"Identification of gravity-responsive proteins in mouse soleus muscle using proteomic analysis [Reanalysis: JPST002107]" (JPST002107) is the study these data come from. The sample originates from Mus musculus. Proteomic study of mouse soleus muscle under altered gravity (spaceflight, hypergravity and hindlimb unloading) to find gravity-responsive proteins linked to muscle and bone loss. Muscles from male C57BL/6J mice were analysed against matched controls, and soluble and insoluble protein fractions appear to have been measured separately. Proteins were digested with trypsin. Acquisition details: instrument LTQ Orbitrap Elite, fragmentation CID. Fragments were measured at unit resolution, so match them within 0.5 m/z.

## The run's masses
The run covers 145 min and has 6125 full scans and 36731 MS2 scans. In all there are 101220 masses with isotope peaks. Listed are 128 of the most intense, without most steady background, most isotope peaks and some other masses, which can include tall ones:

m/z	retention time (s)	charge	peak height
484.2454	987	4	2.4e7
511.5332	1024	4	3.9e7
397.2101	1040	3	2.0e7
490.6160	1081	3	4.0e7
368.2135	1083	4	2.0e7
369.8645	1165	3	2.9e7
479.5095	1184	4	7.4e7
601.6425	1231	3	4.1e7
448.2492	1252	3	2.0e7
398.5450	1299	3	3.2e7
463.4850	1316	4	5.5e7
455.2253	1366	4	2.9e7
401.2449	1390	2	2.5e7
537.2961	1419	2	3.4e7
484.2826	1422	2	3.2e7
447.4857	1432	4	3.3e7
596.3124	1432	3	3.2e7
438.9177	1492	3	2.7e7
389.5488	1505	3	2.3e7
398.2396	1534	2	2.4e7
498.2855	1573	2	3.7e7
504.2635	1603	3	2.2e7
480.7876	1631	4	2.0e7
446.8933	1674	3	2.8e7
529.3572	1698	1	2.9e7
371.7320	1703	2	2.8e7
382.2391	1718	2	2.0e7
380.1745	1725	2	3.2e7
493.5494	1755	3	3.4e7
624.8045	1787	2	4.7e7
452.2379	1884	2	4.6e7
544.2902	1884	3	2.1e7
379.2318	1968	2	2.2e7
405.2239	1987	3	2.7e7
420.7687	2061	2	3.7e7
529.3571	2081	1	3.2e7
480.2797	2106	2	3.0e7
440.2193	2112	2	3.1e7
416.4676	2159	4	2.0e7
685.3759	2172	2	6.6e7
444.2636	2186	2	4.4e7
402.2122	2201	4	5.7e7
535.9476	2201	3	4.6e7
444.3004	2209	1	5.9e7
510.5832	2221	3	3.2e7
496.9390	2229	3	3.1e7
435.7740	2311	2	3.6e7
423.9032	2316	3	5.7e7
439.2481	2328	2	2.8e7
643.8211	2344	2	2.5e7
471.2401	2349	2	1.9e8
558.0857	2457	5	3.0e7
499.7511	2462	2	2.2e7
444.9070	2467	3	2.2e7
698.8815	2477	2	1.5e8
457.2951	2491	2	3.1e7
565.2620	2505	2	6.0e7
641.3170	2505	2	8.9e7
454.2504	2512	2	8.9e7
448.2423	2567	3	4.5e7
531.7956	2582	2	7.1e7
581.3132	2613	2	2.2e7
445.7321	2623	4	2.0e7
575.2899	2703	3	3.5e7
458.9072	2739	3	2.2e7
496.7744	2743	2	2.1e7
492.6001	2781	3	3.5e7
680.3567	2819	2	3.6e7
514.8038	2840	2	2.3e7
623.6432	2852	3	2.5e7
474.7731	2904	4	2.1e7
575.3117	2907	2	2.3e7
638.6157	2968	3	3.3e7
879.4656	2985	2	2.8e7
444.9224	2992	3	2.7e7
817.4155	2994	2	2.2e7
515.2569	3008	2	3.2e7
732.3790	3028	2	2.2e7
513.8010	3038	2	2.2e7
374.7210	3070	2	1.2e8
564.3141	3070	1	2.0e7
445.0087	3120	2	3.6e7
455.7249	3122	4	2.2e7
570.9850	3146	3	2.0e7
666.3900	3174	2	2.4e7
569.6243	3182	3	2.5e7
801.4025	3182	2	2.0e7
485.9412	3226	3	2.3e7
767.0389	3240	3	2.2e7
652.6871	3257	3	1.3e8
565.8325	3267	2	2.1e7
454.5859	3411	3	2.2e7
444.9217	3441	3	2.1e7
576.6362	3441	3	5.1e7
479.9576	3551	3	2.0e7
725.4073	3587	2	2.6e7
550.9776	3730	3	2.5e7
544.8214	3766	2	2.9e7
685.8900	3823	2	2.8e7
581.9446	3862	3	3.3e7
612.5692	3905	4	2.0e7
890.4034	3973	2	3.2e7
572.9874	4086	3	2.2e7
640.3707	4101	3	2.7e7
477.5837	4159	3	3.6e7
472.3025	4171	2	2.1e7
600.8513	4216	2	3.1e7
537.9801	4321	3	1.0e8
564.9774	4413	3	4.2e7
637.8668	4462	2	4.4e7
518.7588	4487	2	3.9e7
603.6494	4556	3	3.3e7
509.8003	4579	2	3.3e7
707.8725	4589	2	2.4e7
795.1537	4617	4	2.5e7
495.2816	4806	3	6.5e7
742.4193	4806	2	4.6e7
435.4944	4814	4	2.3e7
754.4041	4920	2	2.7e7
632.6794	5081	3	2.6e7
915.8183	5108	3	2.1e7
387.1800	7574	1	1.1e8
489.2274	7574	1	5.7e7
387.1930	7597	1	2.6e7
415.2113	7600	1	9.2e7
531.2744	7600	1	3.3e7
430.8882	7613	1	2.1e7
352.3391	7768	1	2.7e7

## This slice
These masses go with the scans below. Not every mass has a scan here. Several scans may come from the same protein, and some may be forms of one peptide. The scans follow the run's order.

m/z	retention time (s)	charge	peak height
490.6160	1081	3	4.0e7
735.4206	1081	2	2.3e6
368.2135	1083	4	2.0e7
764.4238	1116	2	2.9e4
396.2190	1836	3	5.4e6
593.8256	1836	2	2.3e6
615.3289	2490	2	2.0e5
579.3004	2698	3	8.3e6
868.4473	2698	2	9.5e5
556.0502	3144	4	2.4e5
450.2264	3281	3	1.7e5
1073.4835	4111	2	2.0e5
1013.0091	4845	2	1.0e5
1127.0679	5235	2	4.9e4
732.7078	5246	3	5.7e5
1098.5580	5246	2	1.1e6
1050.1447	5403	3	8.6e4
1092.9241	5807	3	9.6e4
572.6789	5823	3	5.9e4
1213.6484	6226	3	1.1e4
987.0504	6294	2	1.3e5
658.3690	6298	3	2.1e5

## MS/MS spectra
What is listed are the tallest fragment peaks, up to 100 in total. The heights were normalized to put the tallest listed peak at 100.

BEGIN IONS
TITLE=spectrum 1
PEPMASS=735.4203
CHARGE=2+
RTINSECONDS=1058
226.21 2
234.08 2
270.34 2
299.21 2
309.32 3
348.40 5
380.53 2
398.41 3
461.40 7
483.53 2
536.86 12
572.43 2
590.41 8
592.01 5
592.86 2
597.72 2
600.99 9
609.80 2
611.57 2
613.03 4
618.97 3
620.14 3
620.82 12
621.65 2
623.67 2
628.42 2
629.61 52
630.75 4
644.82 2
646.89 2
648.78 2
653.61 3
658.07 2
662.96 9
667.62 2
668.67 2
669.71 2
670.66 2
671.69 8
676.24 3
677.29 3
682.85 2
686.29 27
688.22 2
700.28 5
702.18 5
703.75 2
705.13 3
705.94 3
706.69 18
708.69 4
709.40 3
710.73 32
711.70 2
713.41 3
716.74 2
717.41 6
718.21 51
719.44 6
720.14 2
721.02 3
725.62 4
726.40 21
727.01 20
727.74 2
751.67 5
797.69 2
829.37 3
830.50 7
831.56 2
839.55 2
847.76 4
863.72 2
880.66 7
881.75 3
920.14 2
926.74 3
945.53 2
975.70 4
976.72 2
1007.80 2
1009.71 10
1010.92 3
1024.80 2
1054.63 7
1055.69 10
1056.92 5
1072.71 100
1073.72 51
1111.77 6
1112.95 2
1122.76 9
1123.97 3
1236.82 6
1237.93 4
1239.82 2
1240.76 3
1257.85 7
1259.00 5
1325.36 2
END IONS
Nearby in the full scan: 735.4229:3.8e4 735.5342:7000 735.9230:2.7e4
Annotation: 348.40 [y3] | 398.41 [b4] | 461.40 [y4] | 536.86 [y9^2] | 590.41 [y5] | 600.99 [y10^2] | 623.67 [b6] | 629.61 [y11^2] | 686.29 [y12^2] | 726.40 [prec-H2O^2] | 751.67 [b7] | 830.50 [y7-NH3] | 831.56 [y7-NH3+i] | 880.66 [b8] | 881.75 [b8+i] | 975.70 [y8] | 976.72 [y8+i] | 1009.71 [b9] | 1054.63 [y9-H2O] | 1055.69 [y9-NH3] | 1072.71 [y9] | 1073.72 [y9+i] | 1122.76 [b10] | 1236.82 [b11] | 1237.93 [b11+i] | 1240.76 [y11-NH3] | 1257.85 [y11] | 1259.00 [y11+i]
Proposed peptides:
#1 VLGKPKQEELNSK - 99%
Protein: Myosin light chain 3 (Myl3, P09542)

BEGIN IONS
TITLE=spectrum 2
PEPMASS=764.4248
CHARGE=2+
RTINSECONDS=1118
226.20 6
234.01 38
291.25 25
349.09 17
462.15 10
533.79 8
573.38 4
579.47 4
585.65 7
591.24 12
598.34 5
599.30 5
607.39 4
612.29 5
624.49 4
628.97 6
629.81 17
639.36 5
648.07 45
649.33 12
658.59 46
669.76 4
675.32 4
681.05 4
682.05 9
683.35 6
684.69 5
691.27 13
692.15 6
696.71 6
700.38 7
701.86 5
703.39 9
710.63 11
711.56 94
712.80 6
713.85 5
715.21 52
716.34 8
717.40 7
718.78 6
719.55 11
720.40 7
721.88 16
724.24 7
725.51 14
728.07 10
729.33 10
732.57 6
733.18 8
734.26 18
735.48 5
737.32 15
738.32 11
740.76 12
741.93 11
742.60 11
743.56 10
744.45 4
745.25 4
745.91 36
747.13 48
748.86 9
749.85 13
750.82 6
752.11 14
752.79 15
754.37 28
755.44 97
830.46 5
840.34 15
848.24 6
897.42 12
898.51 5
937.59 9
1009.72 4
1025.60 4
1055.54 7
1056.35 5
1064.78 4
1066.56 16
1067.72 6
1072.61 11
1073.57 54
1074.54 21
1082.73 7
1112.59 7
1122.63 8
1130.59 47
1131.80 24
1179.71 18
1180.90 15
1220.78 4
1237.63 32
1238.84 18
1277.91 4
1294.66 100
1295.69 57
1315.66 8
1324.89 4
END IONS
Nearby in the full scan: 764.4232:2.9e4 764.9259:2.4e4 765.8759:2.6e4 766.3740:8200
Relative to scan 1, the neutral mass is about 58.01 Da heavier. Shifted by that mass, divided by the ion's charge: that scan's b11 to 1294.66, y9 to 1130.59, y10^2 to 629.81, y11 to 1315.66, y11^2 to 658.59.
Annotation: 234.01 [y2] | 629.81 [y10^2] | 648.07 [b11^2] | 658.59 [y11^2] | 715.21 [y12^2] | 719.55 [y6] | 755.44 [prec-H2O^2] | 830.46 [y7-NH3] | 1112.59 [y9-H2O] | 1130.59 [y9] | 1294.66 [b11] | 1295.69 [b11+i] | 1315.66 [y11]
Proposed peptides:
#1 VLGKPK[Carboxymethyl]QEELNSK - 65%
#2 VLGK[Carboxymethyl]PKQEELNSK - 5%
Protein: Myosin light chain 3 (Myl3, P09542), if the peptide is right

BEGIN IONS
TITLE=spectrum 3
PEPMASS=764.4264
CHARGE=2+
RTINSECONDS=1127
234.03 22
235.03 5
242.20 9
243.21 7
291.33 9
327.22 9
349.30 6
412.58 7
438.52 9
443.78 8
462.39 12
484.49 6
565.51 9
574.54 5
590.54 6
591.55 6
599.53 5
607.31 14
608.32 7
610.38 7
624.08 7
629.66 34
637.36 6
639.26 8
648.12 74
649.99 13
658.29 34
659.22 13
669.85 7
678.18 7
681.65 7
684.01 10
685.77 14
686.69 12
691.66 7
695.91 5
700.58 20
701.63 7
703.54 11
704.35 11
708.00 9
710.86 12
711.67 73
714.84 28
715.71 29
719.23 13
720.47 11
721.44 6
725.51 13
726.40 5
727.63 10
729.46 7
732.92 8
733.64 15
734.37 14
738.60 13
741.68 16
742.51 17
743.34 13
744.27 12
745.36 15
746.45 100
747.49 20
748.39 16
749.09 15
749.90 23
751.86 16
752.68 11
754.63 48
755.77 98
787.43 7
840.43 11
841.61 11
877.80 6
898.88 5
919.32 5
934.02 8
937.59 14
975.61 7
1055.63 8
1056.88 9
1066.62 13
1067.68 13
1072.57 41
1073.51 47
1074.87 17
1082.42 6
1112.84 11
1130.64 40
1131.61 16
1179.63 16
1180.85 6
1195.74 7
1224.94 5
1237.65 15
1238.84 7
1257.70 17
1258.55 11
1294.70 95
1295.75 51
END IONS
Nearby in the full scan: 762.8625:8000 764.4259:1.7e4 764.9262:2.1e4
Relative to scan 1, the neutral mass is about 58.01 Da heavier. Shared peaks include that scan's y8 and y9. Moved by the same mass, divided by the ion's charge: scan 1's b9 to 1067.68, b11 to 1294.70, y10^2 to 629.66, y11^2 to 658.29, y12^2 to 714.84.
Annotation: 234.03 [y2] | 242.20 [a3] | 629.66 [y10^2] | 648.12 [b11^2] | 658.29 [y11^2] | 714.84 [y12^2] | 719.23 [y6] | 755.77 [prec-H2O^2] | 975.61 [y8] | 1055.63 [y9-NH3] | 1067.68 [b9] | 1072.57 [y9] | 1294.70 [b11] | 1295.75 [b11+i]
Proposed peptides:
#1 VLGK[Carboxymethyl]PKQEELNSK - 65%
#2 VLGKPK[Carboxymethyl]QEELNSK - 5%
Protein: Myosin light chain 3 (Myl3, P09542), if the peptide is right

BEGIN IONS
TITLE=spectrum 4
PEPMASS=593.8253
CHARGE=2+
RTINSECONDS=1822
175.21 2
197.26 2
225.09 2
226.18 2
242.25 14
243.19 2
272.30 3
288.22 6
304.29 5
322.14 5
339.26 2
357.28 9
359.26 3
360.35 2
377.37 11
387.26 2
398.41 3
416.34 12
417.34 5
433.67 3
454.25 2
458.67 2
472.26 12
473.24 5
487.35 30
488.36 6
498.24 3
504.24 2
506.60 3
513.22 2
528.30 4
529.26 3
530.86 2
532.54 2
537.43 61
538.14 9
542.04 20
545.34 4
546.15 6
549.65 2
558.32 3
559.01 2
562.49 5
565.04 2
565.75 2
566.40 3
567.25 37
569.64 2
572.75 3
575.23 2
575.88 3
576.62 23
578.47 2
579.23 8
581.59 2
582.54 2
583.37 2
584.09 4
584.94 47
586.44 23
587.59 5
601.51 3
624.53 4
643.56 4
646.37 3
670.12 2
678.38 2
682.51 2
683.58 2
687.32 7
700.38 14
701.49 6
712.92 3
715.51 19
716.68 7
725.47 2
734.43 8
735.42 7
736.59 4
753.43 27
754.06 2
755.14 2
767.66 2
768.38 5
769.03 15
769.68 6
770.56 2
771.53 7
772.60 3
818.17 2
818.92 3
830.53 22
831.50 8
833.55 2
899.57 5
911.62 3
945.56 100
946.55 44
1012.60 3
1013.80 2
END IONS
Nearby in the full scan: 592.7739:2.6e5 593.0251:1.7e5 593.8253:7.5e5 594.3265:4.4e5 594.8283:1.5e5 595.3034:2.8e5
Annotation: 175.21 [y1] | 242.25 [b2] | 288.22 [y2] | 339.26 [b3-H2O] | 357.28 [b3] | 398.41 [y3-H2O] | 416.34 [y3] | 472.26 [b4] | 487.35 [y4] | 488.36 [y4+i] | 537.43 [y9^2] | 584.94 [prec-H2O^2] | 586.44 [y5] | 587.59 [y5+i] | 700.38 [b6] | 701.49 [b6+i] | 715.51 [y6] | 716.68 [y6+i] | 753.43 [b7-H2O] | 771.53 [b7] | 772.60 [b7+i] | 830.53 [y7] | 831.50 [y7+i] | 899.57 [b8] | 945.56 [y8] | 946.55 [y8+i] | 1012.60 [b9]
Proposed peptides:
#1 LKDDEVAQLR - 99%
Protein: L-lactate dehydrogenase B chain (Ldhb, P16125)

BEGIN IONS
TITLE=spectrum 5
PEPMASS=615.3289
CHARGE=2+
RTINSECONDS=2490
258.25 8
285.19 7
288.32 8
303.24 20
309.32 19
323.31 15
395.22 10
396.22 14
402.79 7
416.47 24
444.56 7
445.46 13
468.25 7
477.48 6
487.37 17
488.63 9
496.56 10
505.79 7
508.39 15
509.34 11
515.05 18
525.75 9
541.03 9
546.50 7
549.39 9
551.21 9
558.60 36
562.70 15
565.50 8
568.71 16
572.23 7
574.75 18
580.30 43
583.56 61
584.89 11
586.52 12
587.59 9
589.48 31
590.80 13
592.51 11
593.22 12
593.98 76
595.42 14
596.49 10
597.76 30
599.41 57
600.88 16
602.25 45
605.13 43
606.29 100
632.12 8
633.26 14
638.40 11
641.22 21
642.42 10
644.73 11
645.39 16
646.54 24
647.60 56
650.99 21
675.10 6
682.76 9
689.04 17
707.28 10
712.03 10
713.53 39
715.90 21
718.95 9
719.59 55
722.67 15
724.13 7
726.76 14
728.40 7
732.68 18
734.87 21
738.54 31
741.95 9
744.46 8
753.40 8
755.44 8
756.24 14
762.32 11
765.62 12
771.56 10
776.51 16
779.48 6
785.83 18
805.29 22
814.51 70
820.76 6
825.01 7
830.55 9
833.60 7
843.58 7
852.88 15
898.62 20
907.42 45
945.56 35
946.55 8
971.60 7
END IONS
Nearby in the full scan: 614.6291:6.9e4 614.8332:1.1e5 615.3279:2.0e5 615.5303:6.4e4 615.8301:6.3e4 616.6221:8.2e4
Compared with scan 4, the neutral mass is about 43.01 Da heavier. Shared peaks include that scan's y2, y3, y5, y7 and y8. Moved by the same mass: that scan's b2 to 285.19, b7 to 814.51.
Annotation: 285.19 [b2] | 288.32 [y2] | 416.47 [y3] | 487.37 [y4 or a4] | 586.52 [y5] | 606.29 [prec-H2O^2] | 814.51 [b7] | 830.55 [y7] | 945.56 [y8] | 946.55 [y8+i]
Proposed peptides:
#1 LK[Carbamyl]DDEVAQLR - 80%
#2 [Carbamyl]-LKDDEVAQLR - 10%
Protein: L-lactate dehydrogenase B chain (Ldhb, P16125)

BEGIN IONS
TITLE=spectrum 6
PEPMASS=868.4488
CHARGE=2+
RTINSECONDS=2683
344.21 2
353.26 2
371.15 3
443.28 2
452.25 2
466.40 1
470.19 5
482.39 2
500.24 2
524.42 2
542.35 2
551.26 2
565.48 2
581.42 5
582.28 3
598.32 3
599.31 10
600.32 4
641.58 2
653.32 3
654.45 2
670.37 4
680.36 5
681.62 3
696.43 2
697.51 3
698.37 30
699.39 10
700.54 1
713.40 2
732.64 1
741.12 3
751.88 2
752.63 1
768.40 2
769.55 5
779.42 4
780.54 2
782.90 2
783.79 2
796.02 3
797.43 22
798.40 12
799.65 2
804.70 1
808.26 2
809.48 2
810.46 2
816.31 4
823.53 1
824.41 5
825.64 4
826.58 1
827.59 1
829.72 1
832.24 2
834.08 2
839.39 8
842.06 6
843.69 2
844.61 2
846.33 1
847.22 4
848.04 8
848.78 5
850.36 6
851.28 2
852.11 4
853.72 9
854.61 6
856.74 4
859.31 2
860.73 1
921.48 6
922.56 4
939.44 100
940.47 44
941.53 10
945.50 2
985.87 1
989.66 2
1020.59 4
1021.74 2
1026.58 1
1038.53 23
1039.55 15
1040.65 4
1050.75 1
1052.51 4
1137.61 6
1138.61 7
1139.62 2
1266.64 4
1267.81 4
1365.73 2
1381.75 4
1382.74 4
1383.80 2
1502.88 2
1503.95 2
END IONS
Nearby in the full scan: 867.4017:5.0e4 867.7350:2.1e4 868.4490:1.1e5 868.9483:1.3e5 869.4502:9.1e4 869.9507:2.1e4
Annotation: 371.15 [y3] | 598.32 [y5] | 599.31 [b6] | 600.32 [b6+i] | 670.37 [a7] | 680.36 [b7-H2O] | 698.37 [b7] | 699.39 [b7+i] | 713.40 [y6] | 779.42 [b8-H2O] | 780.54 [b8-H2O+i] | 797.43 [b8] | 798.40 [b8+i] | 824.41 [y7-H2O] | 921.48 [y8-H2O] | 922.56 [y8-H2O+i] | 939.44 [y8] | 940.47 [y8+i] | 1020.59 [y9-H2O] | 1021.74 [y9-H2O+i] | 1038.53 [y9] | 1039.55 [y9+i] | 1137.61 [y10] | 1138.61 [b11] | 1139.62 [b11+i] | 1365.73 [b13] | 1381.75 [y12] | 1382.74 [y12+i] | 1502.88 [b14] | 1503.95 [b14+i]
Proposed peptides:
#1 VGVVDEVVPEDQVHSK - 99%
Protein: Enoyl-CoA delta isomerase 1, mitochondrial (Eci1, P42125)

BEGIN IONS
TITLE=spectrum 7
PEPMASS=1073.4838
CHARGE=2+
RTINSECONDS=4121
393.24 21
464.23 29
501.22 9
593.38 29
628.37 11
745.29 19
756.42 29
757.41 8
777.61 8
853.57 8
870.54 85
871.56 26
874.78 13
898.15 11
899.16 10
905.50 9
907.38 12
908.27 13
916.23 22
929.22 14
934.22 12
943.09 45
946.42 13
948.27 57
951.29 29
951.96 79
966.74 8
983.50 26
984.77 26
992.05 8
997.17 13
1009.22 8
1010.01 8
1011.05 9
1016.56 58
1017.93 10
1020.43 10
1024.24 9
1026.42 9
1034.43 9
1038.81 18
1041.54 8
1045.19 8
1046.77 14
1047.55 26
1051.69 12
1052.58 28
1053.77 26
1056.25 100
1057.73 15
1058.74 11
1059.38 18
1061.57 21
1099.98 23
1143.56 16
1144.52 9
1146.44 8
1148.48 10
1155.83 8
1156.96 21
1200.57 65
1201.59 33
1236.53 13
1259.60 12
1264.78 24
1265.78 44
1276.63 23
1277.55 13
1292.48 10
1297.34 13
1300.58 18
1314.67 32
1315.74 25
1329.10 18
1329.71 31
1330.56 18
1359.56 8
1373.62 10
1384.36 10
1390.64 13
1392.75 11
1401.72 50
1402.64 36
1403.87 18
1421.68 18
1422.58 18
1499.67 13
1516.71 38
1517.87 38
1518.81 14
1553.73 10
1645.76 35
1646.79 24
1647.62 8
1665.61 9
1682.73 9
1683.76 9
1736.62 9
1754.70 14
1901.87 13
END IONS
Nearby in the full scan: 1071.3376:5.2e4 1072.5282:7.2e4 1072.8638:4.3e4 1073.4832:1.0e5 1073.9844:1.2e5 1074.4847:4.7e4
Annotation: 393.24 [y3] | 464.23 [y4] | 501.22 [b5] | 593.38 [y5] | 745.29 [b7] | 756.42 [y6] | 757.41 [y6+i] | 870.54 [y7] | 871.56 [y7+i] | 916.23 [y16^2] | 946.42 [b9] | 983.50 [y8] | 1143.56 [y9] | 1144.52 [y9+i] | 1146.44 [b11-NH3] | 1200.57 [y10] | 1201.59 [y10+i] | 1259.60 [b12-NH3] | 1276.63 [b12] | 1277.55 [b12+i] | 1314.67 [y11] | 1315.74 [y11+i] | 1373.62 [b13-NH3] | 1390.64 [b13] | 1401.72 [y12] | 1402.64 [y12+i] | 1499.67 [y13-NH3] | 1516.71 [y13] | 1517.87 [y13+i] | 1553.73 [b14] | 1645.76 [y14] | 1646.79 [y14+i] | 1665.61 [b15-NH3] | 1682.73 [b15] | 1683.76 [b15+i] | 1901.87 [y17]
Proposed peptides:
#1 LMAGQEDSNGC[Carbamidomethyl]INYEAFVK - 99%
Protein: Myosin light chain 3 (Myl3, P09542)

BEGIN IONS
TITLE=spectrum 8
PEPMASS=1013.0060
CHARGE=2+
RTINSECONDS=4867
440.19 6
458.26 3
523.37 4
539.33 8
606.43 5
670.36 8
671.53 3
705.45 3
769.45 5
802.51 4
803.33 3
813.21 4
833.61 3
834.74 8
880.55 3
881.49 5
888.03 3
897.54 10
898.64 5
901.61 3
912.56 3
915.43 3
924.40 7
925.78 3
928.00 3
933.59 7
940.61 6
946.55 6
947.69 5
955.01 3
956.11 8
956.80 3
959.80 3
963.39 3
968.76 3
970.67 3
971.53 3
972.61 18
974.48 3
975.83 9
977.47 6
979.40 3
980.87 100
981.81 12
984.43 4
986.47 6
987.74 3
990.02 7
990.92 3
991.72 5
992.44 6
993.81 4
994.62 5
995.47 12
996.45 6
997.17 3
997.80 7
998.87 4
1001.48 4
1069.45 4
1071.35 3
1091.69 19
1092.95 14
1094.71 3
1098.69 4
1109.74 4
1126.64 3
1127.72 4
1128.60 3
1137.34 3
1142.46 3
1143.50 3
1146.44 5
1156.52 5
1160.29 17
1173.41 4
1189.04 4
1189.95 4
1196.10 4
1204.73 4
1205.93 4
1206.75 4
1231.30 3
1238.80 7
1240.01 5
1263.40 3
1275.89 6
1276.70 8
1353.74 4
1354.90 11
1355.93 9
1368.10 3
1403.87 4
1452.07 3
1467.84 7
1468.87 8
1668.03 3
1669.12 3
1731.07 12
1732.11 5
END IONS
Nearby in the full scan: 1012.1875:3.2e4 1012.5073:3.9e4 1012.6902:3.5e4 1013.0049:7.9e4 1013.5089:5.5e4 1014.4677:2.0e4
Annotation: 523.37 [y4] | 670.36 [y5] | 671.53 [y5+i] | 880.55 [y7-NH3] | 897.54 [y7] | 1091.69 [y9-H2O] | 1109.74 [y9] | 1353.74 [y11] | 1467.84 [y12] | 1468.87 [y12+i] | 1668.03 [y14]
Proposed peptides:
#1 [Carbamyl]-ASGVTVNDEVIKVFNDM[Oxidation]K - 80%
Protein: Cofilin-2 (Cfl2, P45591), if the peptide is right

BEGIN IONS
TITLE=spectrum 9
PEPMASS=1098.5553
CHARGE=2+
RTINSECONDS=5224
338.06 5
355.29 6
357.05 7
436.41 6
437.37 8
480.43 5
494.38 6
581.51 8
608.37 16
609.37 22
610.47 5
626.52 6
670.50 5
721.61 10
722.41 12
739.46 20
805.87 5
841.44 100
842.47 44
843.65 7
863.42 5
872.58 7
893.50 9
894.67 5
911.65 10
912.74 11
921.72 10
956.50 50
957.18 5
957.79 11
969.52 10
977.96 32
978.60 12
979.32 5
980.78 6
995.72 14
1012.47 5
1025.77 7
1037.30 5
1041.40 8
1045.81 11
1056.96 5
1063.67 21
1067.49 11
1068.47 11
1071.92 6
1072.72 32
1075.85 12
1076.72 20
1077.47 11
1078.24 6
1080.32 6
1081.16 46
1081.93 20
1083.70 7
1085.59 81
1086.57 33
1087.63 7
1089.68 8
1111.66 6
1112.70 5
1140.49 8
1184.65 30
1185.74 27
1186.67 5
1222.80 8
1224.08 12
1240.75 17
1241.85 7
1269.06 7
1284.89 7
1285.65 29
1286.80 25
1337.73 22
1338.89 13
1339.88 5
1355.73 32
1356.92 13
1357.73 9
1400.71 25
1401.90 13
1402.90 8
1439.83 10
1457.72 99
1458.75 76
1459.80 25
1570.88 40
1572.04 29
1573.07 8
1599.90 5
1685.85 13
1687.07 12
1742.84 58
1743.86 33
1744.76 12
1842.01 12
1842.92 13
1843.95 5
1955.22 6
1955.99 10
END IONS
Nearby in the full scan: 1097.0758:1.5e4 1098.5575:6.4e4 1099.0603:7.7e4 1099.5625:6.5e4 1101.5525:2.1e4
Annotation: 355.29 [b3] | 436.41 [b4-H2O] | 437.37 [b4-NH3] | 480.43 [y4] | 494.38 [b5-NH3] | 581.51 [y5] | 608.37 [b6-H2O] | 609.37 [b6-NH3] | 610.47 [b6-NH3+i] | 626.52 [b6] | 721.61 [b7-H2O] | 722.41 [b7-NH3] | 739.46 [b7] | 841.44 [y7] | 842.47 [y7+i] | 893.50 [b9-H2O] | 894.67 [b9-H2O+i] | 911.65 [b9] | 921.72 [y17^2] | 956.50 [y8] | 977.96 [y18^2] | 1012.47 [b10] | 1067.49 [y9-H2O] | 1068.47 [y9-NH3] | 1083.70 [a11] | 1085.59 [y9] | 1086.57 [y9+i] | 1089.68 [prec-H2O^2] | 1111.66 [b11] | 1112.70 [b11+i] | 1184.65 [y10] | 1185.74 [y10+i] | 1222.80 [b12-H2O] | 1240.75 [b12] | 1241.85 [b12+i] | 1285.65 [y11] | 1286.80 [y11+i] | 1337.73 [b13-H2O] | 1338.89 [b13-H2O+i] | 1355.73 [b13] | 1356.92 [b13+i] | 1400.71 [y12] | 1401.90 [y12+i] | 1457.72 [y13] | 1458.75 [y13+i] | 1570.88 [y14] | 1572.04 [y14+i] | 1685.85 [y15] | 1742.84 [y16] | 1743.86 [y16+i] | 1842.01 [y17] | 1842.92 [y17+i]
Proposed peptides:
#1 QILVGDIGDTVEDPYTSFVK - 99%
Protein: Cofilin-2 (Cfl2, P45591)

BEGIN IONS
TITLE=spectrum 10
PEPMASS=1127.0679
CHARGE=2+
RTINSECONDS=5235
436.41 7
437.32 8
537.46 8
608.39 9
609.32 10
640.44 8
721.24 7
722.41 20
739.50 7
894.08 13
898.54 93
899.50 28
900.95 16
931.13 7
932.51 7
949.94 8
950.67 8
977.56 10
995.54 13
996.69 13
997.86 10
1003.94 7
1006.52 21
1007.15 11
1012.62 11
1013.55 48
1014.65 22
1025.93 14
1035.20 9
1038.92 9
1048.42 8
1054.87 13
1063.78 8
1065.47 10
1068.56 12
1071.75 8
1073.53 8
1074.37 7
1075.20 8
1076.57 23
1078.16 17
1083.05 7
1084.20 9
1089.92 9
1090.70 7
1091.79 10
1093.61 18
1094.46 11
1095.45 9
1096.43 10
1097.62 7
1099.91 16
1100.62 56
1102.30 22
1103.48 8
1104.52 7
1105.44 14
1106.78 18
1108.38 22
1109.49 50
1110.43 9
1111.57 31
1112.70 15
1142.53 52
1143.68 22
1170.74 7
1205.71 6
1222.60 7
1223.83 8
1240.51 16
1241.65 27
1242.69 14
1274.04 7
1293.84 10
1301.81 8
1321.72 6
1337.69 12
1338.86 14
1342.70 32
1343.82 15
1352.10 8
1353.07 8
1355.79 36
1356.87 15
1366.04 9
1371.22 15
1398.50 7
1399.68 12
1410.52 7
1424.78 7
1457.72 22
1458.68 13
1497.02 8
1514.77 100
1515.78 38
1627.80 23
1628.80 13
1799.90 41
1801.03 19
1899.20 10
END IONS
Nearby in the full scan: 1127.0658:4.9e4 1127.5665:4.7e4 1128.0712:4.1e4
Annotation: -
Proposed peptides: no peptide assigned

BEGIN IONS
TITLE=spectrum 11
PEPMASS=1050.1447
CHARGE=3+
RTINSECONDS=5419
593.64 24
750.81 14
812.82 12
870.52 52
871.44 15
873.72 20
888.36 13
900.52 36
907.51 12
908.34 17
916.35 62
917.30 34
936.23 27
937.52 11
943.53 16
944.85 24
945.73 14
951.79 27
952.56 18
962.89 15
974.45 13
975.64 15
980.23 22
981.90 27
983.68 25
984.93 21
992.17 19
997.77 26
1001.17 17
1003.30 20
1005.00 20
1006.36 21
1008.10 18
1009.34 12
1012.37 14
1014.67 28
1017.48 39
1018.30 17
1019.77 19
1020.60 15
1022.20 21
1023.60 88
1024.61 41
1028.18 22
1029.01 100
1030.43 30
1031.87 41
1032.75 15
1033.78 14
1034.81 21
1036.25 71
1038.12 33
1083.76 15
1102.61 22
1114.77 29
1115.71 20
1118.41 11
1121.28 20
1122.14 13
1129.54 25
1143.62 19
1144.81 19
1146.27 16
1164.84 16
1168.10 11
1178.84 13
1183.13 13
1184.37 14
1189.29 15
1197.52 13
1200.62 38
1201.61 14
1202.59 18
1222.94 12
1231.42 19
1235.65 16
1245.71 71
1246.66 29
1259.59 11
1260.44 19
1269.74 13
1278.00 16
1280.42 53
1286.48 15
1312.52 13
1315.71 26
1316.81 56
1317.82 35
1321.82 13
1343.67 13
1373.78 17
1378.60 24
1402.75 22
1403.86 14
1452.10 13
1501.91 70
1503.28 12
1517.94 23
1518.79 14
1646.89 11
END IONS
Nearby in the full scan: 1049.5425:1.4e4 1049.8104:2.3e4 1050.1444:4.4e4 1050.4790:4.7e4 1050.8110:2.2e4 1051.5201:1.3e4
Annotation: -
Proposed peptides: unknown

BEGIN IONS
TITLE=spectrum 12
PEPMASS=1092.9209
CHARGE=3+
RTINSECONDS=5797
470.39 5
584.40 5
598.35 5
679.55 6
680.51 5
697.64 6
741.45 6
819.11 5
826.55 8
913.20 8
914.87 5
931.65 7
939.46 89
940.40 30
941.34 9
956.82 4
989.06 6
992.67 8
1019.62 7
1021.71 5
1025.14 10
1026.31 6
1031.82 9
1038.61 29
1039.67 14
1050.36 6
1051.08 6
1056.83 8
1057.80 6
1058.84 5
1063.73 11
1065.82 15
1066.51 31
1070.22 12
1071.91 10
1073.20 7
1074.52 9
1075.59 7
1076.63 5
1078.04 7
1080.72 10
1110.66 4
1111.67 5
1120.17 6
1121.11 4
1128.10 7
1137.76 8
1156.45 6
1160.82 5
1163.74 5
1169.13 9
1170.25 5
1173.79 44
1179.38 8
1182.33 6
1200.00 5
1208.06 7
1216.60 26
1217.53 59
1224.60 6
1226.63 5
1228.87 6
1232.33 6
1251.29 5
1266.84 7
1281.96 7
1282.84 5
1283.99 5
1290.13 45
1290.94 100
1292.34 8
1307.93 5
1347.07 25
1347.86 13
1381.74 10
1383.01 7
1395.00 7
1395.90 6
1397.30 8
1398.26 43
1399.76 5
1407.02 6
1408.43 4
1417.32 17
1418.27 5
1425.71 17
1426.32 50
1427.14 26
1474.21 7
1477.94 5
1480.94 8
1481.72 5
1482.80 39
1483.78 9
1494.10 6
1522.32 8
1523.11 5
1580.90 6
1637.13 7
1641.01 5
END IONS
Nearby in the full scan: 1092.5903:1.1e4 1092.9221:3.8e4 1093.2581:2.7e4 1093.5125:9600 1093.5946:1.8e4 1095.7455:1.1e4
Annotation: 584.40 [b6] | 598.35 [y5] | 679.55 [b7-H2O] | 819.11 [y15^2] | 826.55 [b8-H2O] | 931.65 [b9] | 939.46 [y8] | 940.40 [y8+i] | 1038.61 [y9] | 1039.67 [y9+i] | 1070.22 [b21^2] | 1137.76 [y10] | 1169.13 [b23^2] | 1216.60 [y23^2] | 1217.53 [b24^2] | 1228.87 [b12] | 1266.84 [y11] | 1290.13 [y24^2] | 1347.07 [y25^2] | 1381.74 [y12] | 1397.30 [y26^2] | 1425.71 [y27^2]
Proposed peptides:
#1 ALQLGTLFSPAEALKVGVVDEVVPEDQVHSK picked at isotope +1 - 25%
#2 ALQLGTLFSPAEALKVGVVDEVVPEDQ[Deamidated]VHSK - 15%
Protein: Enoyl-CoA delta isomerase 1, mitochondrial (Eci1, P42125), if the peptide is right

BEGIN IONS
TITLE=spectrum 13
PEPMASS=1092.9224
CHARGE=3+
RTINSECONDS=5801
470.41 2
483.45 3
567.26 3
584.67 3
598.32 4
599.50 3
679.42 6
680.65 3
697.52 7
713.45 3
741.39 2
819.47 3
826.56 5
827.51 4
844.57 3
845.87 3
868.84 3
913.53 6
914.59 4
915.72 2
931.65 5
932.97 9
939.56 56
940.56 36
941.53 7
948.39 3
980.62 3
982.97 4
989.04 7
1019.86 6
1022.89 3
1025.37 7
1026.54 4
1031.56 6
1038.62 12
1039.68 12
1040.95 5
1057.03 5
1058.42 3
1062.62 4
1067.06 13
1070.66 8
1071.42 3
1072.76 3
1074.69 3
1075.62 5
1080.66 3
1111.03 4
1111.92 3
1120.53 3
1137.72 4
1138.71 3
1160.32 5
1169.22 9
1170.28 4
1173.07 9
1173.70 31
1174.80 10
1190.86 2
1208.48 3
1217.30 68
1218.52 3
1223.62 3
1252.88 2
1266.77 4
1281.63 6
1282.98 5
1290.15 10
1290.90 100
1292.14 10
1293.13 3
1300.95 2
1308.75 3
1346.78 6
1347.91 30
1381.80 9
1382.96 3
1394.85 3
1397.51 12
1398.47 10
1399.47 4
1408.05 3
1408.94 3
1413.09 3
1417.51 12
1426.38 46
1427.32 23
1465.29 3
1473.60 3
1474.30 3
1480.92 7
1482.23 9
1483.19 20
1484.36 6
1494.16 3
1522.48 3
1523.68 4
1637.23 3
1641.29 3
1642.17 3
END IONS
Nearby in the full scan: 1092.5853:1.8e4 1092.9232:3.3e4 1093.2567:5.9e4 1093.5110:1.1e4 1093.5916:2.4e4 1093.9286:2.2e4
Annotation: -
Proposed peptides: no confident match

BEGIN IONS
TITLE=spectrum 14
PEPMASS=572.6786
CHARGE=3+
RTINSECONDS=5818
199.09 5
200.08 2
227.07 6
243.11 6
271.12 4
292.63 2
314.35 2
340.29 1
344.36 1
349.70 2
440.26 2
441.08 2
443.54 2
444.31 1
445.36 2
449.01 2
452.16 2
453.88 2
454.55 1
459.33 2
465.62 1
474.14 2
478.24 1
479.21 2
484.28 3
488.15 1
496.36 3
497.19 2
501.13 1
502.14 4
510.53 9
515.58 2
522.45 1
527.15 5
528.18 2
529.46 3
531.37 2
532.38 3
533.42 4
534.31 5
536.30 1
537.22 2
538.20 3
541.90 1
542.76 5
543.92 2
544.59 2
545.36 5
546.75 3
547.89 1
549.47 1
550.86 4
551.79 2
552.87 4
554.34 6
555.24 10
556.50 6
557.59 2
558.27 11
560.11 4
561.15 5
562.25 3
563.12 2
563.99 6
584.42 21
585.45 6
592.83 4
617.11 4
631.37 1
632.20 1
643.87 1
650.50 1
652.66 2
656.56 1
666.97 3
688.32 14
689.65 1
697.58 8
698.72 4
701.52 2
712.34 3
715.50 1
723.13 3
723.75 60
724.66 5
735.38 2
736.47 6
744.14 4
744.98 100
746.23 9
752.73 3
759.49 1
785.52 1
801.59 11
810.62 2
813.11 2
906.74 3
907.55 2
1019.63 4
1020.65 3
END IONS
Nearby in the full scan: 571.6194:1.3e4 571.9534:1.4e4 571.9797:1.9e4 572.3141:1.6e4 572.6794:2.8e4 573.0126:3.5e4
Annotation: 243.11 [a2] | 271.12 [b2] | 453.88 [b7^2] | 484.28 [b4] | 510.53 [b8^2] | 558.27 [b9-NH3^2 or b9-H2O^2] | 584.42 [y5] | 585.45 [y5+i] | 617.11 [y10^2] | 697.58 [y6] | 698.72 [y6+i] | 723.75 [y12^2] | 810.62 [y7] | 1019.63 [b8] | 1020.65 [b8+i]
Proposed peptides:
#1 [Carbamidomethyl]-NVNVFKFIIPQIVK - 55%
Protein: L-lactate dehydrogenase B chain (Ldhb, P16125), if the peptide is right

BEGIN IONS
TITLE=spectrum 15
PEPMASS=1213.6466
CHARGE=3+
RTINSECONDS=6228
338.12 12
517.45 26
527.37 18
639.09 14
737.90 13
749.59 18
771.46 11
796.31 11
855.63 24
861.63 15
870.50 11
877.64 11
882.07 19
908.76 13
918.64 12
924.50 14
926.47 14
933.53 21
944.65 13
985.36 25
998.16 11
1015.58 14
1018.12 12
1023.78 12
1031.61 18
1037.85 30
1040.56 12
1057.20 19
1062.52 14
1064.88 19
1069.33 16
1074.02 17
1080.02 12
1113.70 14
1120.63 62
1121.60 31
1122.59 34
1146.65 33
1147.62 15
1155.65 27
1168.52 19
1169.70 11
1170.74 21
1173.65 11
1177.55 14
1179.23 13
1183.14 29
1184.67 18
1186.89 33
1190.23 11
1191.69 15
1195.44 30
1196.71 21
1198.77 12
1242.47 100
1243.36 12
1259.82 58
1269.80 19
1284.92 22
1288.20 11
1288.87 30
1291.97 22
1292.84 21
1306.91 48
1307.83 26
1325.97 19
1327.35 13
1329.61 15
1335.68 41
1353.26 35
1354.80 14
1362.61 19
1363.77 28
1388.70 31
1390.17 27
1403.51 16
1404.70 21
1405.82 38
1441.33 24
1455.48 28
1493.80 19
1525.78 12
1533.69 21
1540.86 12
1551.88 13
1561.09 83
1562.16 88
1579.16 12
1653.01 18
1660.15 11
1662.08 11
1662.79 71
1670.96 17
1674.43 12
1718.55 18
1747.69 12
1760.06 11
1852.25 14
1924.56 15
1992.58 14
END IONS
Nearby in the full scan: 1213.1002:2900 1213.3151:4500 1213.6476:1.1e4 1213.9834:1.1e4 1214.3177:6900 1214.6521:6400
Annotation: -
Proposed peptides: not identified

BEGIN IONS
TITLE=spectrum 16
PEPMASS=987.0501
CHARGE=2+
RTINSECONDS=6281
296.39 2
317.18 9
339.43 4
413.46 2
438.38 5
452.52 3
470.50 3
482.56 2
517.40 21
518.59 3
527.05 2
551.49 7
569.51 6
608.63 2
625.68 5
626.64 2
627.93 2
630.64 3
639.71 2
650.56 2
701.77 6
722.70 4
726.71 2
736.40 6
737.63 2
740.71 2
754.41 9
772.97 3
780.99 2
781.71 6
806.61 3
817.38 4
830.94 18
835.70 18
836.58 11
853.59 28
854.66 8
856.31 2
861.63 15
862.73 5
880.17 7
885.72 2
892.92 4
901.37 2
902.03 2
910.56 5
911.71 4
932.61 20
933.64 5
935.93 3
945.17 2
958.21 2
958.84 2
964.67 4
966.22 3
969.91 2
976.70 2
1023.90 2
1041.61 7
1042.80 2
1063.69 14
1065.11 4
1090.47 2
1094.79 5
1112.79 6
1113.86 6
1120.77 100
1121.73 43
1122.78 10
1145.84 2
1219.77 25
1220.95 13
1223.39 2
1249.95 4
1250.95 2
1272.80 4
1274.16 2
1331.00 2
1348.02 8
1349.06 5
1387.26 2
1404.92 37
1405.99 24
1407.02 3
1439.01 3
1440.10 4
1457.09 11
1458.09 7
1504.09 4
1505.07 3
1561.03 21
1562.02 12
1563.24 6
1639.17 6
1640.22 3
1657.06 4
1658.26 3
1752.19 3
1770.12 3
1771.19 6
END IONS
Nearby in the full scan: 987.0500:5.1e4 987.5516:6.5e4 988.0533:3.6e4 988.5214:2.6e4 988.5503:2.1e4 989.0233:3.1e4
Annotation: 296.39 [b3-H2O] | 317.18 [y3] | 452.52 [b5-H2O] | 470.50 [b5] | 517.40 [y5] | 518.59 [y5+i] | 551.49 [b6-H2O] | 569.51 [b6] | 608.63 [b7-H2O] | 630.64 [y6] | 726.71 [a8] | 736.40 [b8-H2O] | 754.41 [b8] | 830.94 [y17^2] | 835.70 [b9-H2O] | 853.59 [b9] | 854.66 [b9+i] | 861.63 [y8] | 862.73 [y8+i] | 880.17 [y18^2] | 910.56 [b10] | 932.61 [y9] | 933.64 [y9+i] | 1041.61 [b11] | 1042.80 [b11+i] | 1063.69 [y10] | 1094.79 [b12-H2O] | 1112.79 [b12] | 1120.77 [y11] | 1121.73 [y11+i] | 1219.77 [y12] | 1220.95 [y12+i] | 1272.80 [b13] | 1348.02 [y13] | 1349.06 [y13+i] | 1404.92 [y14] | 1405.99 [y14+i] | 1439.01 [b15-H2O] | 1457.09 [b15] | 1458.09 [b15+i] | 1561.03 [y16] | 1562.02 [y16+i] | 1657.06 [b17] | 1658.26 [b17+i] | 1752.19 [b18-H2O] | 1770.12 [b18]
Proposed peptides:
#1 ITVVGVGQVGMAC[Carbamidomethyl]AISILGK - 99%
Protein: L-lactate dehydrogenase B chain (Ldhb, P16125)

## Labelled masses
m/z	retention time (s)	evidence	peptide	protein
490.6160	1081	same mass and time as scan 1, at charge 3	VLGKPKQEELNSK	Myl3
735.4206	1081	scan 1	VLGKPKQEELNSK	Myl3
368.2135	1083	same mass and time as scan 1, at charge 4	VLGKPKQEELNSK	Myl3
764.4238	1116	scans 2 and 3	VLGKPK[Carboxymethyl]QEELNSK (uncertain)	Myl3, if the peptide is right
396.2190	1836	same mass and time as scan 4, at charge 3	LKDDEVAQLR	Ldhb
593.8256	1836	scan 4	LKDDEVAQLR	Ldhb
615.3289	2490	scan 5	LK[Carbamyl]DDEVAQLR (site uncertain)	Ldhb
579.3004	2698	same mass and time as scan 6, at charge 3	VGVVDEVVPEDQVHSK	Eci1
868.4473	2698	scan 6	VGVVDEVVPEDQVHSK	Eci1
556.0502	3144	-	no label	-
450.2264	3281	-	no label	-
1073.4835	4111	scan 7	LMAGQEDSNGC[Carbamidomethyl]INYEAFVK	Myl3
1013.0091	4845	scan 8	[Carbamyl]-ASGVTVNDEVIKVFNDM[Oxidation]K (uncertain)	Cfl2, if the peptide is right
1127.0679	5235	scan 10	no label	-
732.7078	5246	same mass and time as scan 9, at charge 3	QILVGDIGDTVEDPYTSFVK	Cfl2
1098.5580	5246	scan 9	QILVGDIGDTVEDPYTSFVK	Cfl2
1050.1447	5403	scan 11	no label	-
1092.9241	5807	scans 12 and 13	ALQLGTLFSPAEALKVGVVDEVVPEDQVHSK picked at isotope +1 (only a guess)	Eci1, if the peptide is right
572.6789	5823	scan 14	[Carbamidomethyl]-NVNVFKFIIPQIVK (uncertain)	Ldhb, if the peptide is right
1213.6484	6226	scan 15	no label	-
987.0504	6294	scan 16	ITVVGVGQVGMAC[Carbamidomethyl]AISILGK	Ldhb
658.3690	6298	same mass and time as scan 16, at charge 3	ITVVGVGQVGMAC[Carbamidomethyl]AISILGK	Ldhb

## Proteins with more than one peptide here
- Scans 1 and 7: 2 peptides of Myosin light chain 3 (Myl3, P09542). These scans cover residues 104-116 and 181-199 of its 204 residues. Scans 2 and 3 may belong here too.
- Scans 4, 5 and 16: 2 peptides of L-lactate dehydrogenase B chain (Ldhb, P16125). These scans cover residues 24-43 and 309-318 of its 334 residues. Scan 14 may belong here too.